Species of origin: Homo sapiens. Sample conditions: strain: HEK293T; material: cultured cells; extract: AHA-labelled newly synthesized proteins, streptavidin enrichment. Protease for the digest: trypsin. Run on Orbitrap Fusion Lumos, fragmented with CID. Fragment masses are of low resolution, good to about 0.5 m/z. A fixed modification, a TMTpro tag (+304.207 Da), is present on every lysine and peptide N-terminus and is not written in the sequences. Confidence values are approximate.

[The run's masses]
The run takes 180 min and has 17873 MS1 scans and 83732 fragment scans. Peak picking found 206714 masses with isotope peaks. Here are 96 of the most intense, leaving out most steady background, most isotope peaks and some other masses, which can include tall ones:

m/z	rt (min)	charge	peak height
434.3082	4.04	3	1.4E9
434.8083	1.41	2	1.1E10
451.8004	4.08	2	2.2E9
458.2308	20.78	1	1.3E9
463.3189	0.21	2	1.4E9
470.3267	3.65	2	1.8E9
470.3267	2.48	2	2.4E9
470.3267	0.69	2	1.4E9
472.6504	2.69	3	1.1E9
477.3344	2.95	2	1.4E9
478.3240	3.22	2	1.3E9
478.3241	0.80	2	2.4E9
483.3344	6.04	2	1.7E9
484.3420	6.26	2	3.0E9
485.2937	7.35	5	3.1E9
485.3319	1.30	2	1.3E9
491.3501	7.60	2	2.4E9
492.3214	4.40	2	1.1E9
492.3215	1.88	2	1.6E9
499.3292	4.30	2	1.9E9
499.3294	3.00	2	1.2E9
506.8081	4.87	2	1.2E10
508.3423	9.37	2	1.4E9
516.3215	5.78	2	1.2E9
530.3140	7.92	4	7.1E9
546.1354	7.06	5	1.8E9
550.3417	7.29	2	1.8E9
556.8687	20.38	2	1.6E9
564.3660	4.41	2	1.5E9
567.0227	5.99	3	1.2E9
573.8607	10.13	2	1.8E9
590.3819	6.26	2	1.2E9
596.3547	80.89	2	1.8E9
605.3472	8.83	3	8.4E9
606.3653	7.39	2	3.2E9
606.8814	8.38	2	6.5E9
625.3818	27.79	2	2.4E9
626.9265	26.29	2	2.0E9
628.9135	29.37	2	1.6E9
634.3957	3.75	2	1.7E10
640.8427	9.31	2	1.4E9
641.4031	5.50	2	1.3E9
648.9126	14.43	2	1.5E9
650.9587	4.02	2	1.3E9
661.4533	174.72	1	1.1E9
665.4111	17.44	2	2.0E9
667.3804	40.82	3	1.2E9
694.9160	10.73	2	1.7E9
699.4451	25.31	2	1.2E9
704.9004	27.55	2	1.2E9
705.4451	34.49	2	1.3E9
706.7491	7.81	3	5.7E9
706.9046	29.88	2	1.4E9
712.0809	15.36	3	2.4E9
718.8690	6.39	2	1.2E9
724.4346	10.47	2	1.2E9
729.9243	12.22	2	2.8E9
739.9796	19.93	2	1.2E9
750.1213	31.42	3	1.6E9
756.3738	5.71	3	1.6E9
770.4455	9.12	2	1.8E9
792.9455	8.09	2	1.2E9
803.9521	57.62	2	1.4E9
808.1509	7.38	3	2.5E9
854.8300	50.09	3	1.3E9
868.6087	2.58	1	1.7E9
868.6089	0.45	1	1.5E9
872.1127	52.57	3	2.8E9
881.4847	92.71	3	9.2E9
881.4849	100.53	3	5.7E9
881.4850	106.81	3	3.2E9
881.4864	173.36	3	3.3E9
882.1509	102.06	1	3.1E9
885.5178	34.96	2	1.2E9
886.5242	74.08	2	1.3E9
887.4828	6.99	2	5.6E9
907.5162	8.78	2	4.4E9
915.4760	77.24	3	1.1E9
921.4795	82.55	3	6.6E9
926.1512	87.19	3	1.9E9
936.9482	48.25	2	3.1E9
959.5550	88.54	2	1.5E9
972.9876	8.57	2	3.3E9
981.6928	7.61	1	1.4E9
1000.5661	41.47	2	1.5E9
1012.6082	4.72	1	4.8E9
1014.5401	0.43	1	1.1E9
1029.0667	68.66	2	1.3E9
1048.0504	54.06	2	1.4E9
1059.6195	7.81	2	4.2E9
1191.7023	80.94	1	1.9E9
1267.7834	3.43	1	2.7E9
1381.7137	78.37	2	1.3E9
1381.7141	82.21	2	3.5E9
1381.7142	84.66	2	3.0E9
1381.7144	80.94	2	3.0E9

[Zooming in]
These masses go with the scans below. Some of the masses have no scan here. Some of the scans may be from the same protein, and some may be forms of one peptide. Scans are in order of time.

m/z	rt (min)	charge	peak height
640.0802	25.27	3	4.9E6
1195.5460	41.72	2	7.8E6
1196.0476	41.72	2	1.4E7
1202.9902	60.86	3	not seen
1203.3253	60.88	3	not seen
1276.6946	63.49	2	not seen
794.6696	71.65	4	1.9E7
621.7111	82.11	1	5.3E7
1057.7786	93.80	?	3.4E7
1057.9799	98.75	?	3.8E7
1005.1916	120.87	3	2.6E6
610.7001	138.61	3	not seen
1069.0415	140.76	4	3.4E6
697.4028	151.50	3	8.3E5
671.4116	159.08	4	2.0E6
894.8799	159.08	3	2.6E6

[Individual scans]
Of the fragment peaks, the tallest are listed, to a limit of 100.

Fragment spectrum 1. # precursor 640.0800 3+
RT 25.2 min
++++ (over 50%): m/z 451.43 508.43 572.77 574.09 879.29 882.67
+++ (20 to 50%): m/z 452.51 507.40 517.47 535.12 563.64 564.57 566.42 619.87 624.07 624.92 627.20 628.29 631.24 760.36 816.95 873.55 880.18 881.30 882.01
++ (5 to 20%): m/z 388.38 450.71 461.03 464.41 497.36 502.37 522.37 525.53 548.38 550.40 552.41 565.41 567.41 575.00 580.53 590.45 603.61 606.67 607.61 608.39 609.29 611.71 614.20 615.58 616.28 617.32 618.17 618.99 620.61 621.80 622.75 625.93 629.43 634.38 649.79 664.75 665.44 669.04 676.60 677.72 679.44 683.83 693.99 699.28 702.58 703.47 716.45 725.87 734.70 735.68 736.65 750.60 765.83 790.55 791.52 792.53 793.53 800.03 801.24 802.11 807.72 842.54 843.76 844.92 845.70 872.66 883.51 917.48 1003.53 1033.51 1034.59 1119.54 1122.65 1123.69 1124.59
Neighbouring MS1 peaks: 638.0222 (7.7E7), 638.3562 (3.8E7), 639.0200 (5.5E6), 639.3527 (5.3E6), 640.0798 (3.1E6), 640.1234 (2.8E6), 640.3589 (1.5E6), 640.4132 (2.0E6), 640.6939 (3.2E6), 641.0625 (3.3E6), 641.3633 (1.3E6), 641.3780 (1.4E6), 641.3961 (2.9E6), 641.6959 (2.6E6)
Leading candidate: not identified

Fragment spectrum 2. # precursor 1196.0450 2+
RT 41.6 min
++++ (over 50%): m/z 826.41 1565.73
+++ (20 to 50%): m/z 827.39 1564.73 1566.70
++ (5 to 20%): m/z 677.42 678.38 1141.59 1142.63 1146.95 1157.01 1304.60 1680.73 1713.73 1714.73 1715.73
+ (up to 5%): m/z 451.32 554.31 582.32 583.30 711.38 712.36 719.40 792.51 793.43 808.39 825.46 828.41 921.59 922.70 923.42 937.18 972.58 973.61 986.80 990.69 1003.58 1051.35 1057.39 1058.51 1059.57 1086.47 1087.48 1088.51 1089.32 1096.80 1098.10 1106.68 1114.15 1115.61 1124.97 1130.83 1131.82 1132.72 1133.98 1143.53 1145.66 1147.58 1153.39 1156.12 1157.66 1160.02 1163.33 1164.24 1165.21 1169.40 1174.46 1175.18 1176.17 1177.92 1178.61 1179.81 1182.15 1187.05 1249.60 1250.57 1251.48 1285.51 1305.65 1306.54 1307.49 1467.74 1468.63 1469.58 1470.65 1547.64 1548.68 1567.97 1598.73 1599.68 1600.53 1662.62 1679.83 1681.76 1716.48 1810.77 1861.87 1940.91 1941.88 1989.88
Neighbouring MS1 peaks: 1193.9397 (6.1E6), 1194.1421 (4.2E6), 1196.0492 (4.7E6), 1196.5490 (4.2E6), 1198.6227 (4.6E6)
Leading candidate: GGYEDPYYGYEDFQ(+0.98)VGAR
Estimated confidence: tentative, 45%
Other possibilities: GGYEDPYYGYEDFQVGAR via the M+1 peak (tentative, 45%)
From: Heterogeneous nuclear ribonucleoprotein Q (SYNCRIP, O60506)
Assigned peaks, assuming the first: 678.38 (y6), 793.43 (y7), 1142.63 (y10), 1565.73 (y13), 1680.73 (y14), 582.32 (b3), 711.38 (b4), 826.41 (b5), 1086.47 (b7), 1249.60 (b8), 1469.58 (b10), 1598.73 (b11), 1713.73 (b12), 1547.64 (y13-H2O), 583.30 (b3 isotope), 712.36 (b4 isotope), 827.39 (b5 isotope), 1087.48 (b7 isotope), 1143.53 (y10 isotope), 1470.65 (b10 isotope), 1566.70 (y13 isotope), 1681.76 (y14 isotope)

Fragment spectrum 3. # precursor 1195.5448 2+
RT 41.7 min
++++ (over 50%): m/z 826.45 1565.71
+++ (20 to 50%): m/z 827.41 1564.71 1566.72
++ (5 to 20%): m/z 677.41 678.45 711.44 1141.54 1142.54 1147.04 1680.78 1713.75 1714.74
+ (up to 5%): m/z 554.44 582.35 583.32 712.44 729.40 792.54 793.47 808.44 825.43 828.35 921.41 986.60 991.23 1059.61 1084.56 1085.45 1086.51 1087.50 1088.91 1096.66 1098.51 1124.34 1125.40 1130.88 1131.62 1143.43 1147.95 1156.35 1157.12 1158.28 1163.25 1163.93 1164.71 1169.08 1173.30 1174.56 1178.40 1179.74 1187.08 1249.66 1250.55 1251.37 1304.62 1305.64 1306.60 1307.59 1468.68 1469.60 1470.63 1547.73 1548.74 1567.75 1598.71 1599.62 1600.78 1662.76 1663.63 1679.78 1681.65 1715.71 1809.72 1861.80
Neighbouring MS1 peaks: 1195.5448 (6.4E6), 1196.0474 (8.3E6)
Leading candidate: GGYEDPYYGYEDFQVGAR
Estimated confidence: firm, 99%
Other possibilities: none close
From: Heterogeneous nuclear ribonucleoprotein Q (SYNCRIP, O60506)
Assigned peaks: 677.41 (y6), 792.54 (y7), 921.41 (y8), 1141.54 (y10), 1304.62 (y11), 1564.71 (y13), 1679.78 (y14), 582.35 (b3), 711.44 (b4), 826.45 (b5), 1086.51 (b7), 1249.66 (b8), 1306.60 (b9), 1598.71 (b11), 1713.75 (b12), 1547.73 (y13-NH3), 583.32 (b3 isotope), 678.45 (y6 isotope), 712.44 (b4 isotope), 793.47 (y7 isotope), 827.41 (b5 isotope), 1250.55 (b8 isotope), 1307.59 (b9 isotope), 1548.74 (y13-NH3 isotope)

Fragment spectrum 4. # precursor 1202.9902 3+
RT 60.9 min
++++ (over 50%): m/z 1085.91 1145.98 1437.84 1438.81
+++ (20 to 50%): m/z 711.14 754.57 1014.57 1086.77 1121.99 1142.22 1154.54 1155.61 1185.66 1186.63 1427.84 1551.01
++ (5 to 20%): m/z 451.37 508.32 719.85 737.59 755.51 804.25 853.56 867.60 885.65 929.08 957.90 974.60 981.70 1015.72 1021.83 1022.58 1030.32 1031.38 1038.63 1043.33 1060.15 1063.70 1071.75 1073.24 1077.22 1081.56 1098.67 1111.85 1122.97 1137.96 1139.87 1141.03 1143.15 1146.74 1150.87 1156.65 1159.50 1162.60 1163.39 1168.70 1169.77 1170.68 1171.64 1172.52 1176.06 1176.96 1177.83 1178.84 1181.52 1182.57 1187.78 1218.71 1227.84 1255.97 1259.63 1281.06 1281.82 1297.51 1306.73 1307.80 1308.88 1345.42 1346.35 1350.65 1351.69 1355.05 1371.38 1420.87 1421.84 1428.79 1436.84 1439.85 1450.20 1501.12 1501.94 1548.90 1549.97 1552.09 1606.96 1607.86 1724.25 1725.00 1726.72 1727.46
Leading candidate: KYGGPPPDSVYSGQQPSVGTEIFVGK
Estimated confidence: firm, 99%
Other possibilities: none close
From: Heterogeneous nuclear ribonucleoprotein Q (SYNCRIP, O60506)
Assigned peaks: 451.37 (y1), 508.32 (y2), 867.60 (y5), 1154.54 (y8), 1437.84 (y11), 737.59 (b1), 1014.57 (b4), 711.14 (b8++), 1606.96 (b10), 885.65 (b11++), 929.08 (b12++), 1085.91 (b15++), 1177.83 (b17++), 1168.70 (b17-H2O++), 754.57 (b9++ or y4), 1015.72 (b4 isotope), 1155.61 (y8 isotope), 1438.81 (y11 isotope), 1607.86 (b10 isotope)

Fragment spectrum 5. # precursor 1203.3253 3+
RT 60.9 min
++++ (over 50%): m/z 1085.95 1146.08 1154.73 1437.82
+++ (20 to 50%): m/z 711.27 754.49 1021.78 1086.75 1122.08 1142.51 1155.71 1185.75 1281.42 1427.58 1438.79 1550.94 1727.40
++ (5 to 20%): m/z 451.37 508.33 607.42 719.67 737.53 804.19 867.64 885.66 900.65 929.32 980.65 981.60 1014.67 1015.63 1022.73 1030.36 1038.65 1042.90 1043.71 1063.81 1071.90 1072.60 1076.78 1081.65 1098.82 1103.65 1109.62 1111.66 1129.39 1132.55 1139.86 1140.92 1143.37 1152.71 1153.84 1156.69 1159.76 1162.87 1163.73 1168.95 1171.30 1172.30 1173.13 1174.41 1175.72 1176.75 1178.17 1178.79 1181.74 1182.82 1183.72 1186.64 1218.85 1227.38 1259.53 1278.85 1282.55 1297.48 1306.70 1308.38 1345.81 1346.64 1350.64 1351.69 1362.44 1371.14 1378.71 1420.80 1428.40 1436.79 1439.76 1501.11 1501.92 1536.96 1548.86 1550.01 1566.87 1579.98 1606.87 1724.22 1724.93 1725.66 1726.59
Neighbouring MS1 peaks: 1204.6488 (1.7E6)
Relative to scan 4, the neutral mass is about 1.01 Da heavier. Recurring here: that scan's b12++, b15++, b17++, y1, y2, y5, y8 and y11.
Leading candidate: KYGGPPPDSVYSGQQ(+0.98)PSVGTEIFVGK
Estimated confidence: fair, 80%
Other possibilities: KYGGPPPDSVYSGQ(+0.98)QPSVGTEIFVGK (speculative, 15%)
From: Heterogeneous nuclear ribonucleoprotein Q (SYNCRIP, O60506)
Assigned peaks, assuming the first: 451.37 (y1), 508.33 (y2), 607.42 (y3), 754.49 (y4), 867.64 (y5), 1154.73 (y8), 1437.82 (y11), 719.67 (y11++), 1566.87 (y12), 737.53 (b1), 900.65 (b2), 1014.67 (b4), 1111.66 (b5), 1420.80 (b8), 711.27 (b8++), 1606.87 (b10), 804.19 (b10++), 885.66 (b11++), 929.32 (b12++), 1021.78 (b14++), 1085.95 (b15++), 1178.17 (b17++), 1306.70 (b20++), 1371.14 (b21++), 1550.94 (b24++), 1548.86 (y12-H2O), 1015.63 (b4 isotope), 1155.71 (y8 isotope), 1438.79 (y11 isotope), 1550.01 (y12-H2O isotope)

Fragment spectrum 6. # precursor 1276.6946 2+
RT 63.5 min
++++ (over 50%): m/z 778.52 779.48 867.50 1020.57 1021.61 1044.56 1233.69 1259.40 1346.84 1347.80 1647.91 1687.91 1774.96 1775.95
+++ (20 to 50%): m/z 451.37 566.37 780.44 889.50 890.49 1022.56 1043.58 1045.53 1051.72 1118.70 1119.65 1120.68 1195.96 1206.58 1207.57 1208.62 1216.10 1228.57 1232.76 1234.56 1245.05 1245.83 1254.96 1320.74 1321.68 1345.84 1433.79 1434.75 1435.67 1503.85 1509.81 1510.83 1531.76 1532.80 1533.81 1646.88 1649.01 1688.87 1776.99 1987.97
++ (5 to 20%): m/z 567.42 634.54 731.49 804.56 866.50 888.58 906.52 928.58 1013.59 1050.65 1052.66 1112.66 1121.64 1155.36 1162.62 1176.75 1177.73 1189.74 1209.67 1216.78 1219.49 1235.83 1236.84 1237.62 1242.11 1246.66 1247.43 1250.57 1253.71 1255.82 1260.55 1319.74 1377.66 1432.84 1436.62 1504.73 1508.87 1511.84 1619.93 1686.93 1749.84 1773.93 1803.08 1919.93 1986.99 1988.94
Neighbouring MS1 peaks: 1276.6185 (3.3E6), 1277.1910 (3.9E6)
Leading candidate: unidentified

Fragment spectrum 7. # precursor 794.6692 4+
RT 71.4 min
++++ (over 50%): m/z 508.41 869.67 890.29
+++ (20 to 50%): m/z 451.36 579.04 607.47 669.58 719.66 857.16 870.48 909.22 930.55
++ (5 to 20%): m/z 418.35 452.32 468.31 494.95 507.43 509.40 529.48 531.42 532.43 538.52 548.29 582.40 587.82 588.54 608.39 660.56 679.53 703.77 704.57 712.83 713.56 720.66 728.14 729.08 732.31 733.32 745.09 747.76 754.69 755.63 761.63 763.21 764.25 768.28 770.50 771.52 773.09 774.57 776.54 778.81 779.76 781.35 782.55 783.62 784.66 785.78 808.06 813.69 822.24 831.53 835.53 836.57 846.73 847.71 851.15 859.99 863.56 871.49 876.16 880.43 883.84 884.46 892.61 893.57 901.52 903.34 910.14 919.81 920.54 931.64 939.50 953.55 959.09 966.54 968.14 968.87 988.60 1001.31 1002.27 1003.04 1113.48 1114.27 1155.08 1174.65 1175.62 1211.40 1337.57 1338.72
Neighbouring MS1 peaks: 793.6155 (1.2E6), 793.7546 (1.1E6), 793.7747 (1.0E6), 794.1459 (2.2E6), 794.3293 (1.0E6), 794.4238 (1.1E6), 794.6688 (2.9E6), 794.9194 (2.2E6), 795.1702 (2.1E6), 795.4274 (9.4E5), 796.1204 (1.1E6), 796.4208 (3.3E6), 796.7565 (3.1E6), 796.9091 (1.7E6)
Leading candidate: YGGPPPDSVYSGQQPSVGTEIFVGK via the M+1 peak
Estimated confidence: fair, 80%
Other possibilities: none close
From: Heterogeneous nuclear ribonucleoprotein Q (SYNCRIP, O60506), if the peptide is right
Assigned peaks: 451.36 (y1), 508.41 (y2), 607.47 (y3), 719.66 (y11++), 783.62 (y12++), 847.71 (y13++), 876.16 (y14++), 919.81 (y15++), 1001.31 (y16++), 468.31 (b1), 582.40 (b3), 679.53 (b4), 776.54 (b5), 988.60 (b7), 1174.65 (b9), 1337.57 (b10), 869.67 (b14++), 1211.40 (b21++), 452.32 (y1 isotope), 509.40 (y2 isotope), 608.39 (y3 isotope), 1175.62 (b9 isotope)

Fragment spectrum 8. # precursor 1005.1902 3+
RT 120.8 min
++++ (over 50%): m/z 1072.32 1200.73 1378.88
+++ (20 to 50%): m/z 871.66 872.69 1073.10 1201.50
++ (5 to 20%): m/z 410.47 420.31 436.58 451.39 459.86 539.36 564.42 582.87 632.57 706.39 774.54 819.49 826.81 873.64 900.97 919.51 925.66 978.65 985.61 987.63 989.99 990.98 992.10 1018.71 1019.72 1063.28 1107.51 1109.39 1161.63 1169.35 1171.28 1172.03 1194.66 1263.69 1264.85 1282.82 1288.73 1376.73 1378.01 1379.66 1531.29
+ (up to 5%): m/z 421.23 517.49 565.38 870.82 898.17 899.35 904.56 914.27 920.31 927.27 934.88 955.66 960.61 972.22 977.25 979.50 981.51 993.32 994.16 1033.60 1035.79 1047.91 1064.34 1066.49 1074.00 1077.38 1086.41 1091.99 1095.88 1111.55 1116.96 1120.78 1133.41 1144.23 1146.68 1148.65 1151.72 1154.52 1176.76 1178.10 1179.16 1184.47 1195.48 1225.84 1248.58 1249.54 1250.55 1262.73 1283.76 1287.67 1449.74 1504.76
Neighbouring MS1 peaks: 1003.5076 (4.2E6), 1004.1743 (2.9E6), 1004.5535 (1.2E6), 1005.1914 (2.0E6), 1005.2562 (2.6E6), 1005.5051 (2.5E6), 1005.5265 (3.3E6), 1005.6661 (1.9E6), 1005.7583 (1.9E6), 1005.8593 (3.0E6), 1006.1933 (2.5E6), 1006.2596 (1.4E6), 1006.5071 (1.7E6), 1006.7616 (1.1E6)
Leading candidate: DQVGEDNWQQFSEQFPPLLK
Estimated confidence: good, 90%
Other possibilities: none close
From: Transportin-2 (TNPO2, O14787)
Assigned peaks: 451.39 (y1), 564.42 (y2), 774.54 (y4), 871.66 (y5), 436.58 (y5++), 1018.71 (y6), 819.49 (y11++), 1033.60 (y14++), 420.31 (b1), 1248.58 (b8), 1376.73 (b9), 1504.76 (b10), 826.81 (b11++), 1072.32 (b15++), 925.66 (b13-H2O++), 1063.28 (b15-H2O++), 421.23 (b1 isotope), 565.38 (y2 isotope), 872.69 (y5 isotope), 1249.54 (b8 isotope)

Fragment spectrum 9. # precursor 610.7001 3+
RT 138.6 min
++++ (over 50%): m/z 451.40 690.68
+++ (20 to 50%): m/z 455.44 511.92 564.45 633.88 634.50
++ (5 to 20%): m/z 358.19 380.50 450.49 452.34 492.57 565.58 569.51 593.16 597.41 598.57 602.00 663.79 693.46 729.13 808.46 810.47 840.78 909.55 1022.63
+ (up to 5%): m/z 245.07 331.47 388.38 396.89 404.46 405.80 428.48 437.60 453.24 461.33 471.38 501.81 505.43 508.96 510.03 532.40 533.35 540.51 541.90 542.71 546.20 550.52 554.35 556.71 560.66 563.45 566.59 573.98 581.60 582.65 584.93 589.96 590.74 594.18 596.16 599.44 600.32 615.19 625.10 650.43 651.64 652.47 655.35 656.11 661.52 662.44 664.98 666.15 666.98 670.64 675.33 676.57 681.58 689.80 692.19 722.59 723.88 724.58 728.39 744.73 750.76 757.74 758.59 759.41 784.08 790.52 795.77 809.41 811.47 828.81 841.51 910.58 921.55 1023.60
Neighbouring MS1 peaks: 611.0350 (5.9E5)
Leading candidate: SIFSAVLDELK
Estimated confidence: firm, 99%
Other possibilities: none close
From: Carbamoyl-phosphate synthase [ammonia], mitochondrial (CPS1, P31327)
Assigned peaks: 451.40 (y1), 564.45 (y2), 693.46 (y3), 808.46 (y4), 921.55 (y5), 461.33 (y5++), 589.96 (y8++), 505.43 (b2), 652.47 (b3), 810.47 (b5), 909.55 (b6), 455.44 (b6++), 1022.63 (b7), 511.92 (b7++), 569.51 (b8++), 633.88 (b9++), 690.68 (b10++), 790.52 (y4-H2O), 452.34 (y1 isotope), 565.58 (y2 isotope), 809.41 (y4 isotope), 811.47 (b5 isotope), 910.58 (b6 isotope), 1023.60 (b7 isotope)

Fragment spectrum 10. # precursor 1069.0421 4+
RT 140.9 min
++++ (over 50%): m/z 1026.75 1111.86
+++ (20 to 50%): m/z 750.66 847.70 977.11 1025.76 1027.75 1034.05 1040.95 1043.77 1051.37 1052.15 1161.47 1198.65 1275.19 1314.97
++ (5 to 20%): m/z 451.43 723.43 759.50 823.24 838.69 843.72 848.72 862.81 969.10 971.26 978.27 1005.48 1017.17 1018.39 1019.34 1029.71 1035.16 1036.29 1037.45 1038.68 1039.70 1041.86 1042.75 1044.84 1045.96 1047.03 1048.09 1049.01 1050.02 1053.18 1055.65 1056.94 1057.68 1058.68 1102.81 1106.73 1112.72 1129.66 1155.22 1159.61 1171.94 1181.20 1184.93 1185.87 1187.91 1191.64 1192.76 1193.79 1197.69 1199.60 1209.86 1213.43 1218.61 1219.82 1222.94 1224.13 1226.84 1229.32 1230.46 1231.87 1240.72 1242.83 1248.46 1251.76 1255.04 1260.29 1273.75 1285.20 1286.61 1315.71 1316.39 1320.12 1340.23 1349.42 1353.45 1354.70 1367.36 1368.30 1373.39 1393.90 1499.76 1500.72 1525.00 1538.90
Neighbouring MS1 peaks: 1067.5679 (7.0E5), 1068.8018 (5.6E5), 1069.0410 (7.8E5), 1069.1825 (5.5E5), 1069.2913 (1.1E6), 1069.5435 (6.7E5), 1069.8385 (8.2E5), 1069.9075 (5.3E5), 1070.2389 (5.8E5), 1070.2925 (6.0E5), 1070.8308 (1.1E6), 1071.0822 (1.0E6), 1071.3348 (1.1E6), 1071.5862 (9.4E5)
Leading candidate: LFATEATSDWLNANNVPATPVAWPSQEGQNPSLSSIR
Estimated confidence: good, 90%
Other possibilities: none close
From: Carbamoyl-phosphate synthase [ammonia], mitochondrial (CPS1, P31327)
Assigned peaks: 759.50 (y7), 1315.71 (y12), 1499.76 (y14), 1111.86 (y21++), 1275.19 (y24++), 1240.72 (b9), 1161.47 (y22++ or b19++), 1500.72 (y14 isotope)

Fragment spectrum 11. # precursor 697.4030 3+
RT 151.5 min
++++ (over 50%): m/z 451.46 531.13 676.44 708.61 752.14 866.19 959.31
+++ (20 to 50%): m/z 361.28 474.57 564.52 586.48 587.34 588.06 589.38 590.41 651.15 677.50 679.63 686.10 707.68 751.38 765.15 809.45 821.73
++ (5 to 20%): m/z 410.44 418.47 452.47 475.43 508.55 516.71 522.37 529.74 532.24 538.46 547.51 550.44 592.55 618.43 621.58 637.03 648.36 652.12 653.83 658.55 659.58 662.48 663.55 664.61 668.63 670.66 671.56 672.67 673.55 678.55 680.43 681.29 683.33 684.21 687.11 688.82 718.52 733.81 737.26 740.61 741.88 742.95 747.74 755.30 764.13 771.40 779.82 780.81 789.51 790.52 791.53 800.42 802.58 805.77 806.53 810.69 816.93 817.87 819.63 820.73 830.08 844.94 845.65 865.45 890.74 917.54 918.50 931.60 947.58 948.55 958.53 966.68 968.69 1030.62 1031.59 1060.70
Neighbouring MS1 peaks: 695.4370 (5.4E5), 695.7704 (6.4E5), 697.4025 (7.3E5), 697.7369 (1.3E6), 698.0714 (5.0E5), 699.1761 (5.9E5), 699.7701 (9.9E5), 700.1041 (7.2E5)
Leading candidate: LSSVQQILQLSDLWR
Estimated confidence: good, 90%
Other possibilities: none close
From: Uncharacterized protein KIAA2013 (KIAA2013, Q8IYS2)
Assigned peaks: 361.28 (y2), 589.38 (y4), 676.44 (y5), 789.51 (y6), 917.54 (y7), 1030.62 (y8), 592.55 (b3), 819.63 (b5), 947.58 (b6), 1060.70 (b7), 531.13 (b7++), 809.45 (b12++), 802.58 (b5-NH3), 663.55 (a4), 590.41 (y4 isotope), 948.55 (b6 isotope)

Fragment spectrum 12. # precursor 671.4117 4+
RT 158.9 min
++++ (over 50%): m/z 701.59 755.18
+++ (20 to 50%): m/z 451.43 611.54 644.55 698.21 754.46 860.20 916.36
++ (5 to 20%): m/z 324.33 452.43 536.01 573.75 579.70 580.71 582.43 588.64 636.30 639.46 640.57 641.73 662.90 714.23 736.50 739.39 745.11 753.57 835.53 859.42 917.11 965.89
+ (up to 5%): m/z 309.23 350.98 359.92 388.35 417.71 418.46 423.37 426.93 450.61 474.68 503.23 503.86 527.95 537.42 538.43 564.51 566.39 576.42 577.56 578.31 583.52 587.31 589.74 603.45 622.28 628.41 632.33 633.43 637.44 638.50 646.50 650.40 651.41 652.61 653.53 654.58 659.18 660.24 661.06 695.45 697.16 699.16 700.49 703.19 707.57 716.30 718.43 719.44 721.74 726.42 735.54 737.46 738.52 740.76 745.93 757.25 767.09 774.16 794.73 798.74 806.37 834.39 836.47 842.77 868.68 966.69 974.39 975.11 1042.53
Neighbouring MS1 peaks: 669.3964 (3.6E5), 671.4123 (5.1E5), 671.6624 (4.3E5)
Leading candidate: EVLASHLVQLIPILVNGMK
Estimated confidence: firm, 99%
Other possibilities: none close
From: Transportin-2 (TNPO2, O14787)
Assigned peaks: 451.43 (y1), 582.43 (y2), 639.46 (y3), 753.57 (y4), 701.59 (y10++), 646.50 (b3), 698.21 (b10++), 754.46 (b11++), 859.42 (b13++), 916.36 (b14++), 965.89 (b15++), 735.54 (y4-H2O), 736.50 (y4-NH3), 452.43 (y1 isotope), 583.52 (y2 isotope), 640.57 (y3 isotope), 737.46 (y4-NH3 isotope)

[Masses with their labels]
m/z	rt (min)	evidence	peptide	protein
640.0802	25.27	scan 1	unknown	-
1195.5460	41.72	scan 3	GGYEDPYYGYEDFQVGAR	SYNCRIP
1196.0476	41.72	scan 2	GGYEDPYYGYEDFQ(+0.98)VGAR (uncertain)	SYNCRIP
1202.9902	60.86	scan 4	KYGGPPPDSVYSGQQPSVGTEIFVGK	SYNCRIP
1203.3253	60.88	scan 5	KYGGPPPDSVYSGQQ(+0.98)PSVGTEIFVGK (site uncertain)	SYNCRIP
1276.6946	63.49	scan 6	unknown	-
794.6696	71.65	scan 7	YGGPPPDSVYSGQQPSVGTEIFVGK via the M+1 peak (uncertain)	SYNCRIP, if the peptide is right
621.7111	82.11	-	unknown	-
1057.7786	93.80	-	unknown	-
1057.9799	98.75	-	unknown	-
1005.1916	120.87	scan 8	DQVGEDNWQQFSEQFPPLLK	TNPO2
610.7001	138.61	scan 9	SIFSAVLDELK	CPS1
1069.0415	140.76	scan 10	LFATEATSDWLNANNVPATPVAWPSQEGQNPSLSSIR	CPS1
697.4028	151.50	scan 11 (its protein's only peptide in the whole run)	LSSVQQILQLSDLWR	KIAA2013 (rests on one peptide)
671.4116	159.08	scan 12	EVLASHLVQLIPILVNGMK	TNPO2
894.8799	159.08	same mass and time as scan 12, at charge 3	EVLASHLVQLIPILVNGMK	TNPO2

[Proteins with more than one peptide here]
- Scans 2, 3, 4 and 5: 2 peptides of Heterogeneous nuclear ribonucleoprotein Q (SYNCRIP, O60506). These scans cover residues 143-168 and 479-496 of its 623 residues. Scan 7 may belong here too.
- Scans 8 and 12: 2 peptides of Transportin-2 (TNPO2, O14787). These scans cover residues 289-307 and 869-888 of its 897 residues.
- Scans 9 and 10: 2 peptides of Carbamoyl-phosphate synthase [ammonia], mitochondrial (CPS1, P31327). These scans cover residues 1090-1100 and 1388-1424 of its 1500 residues.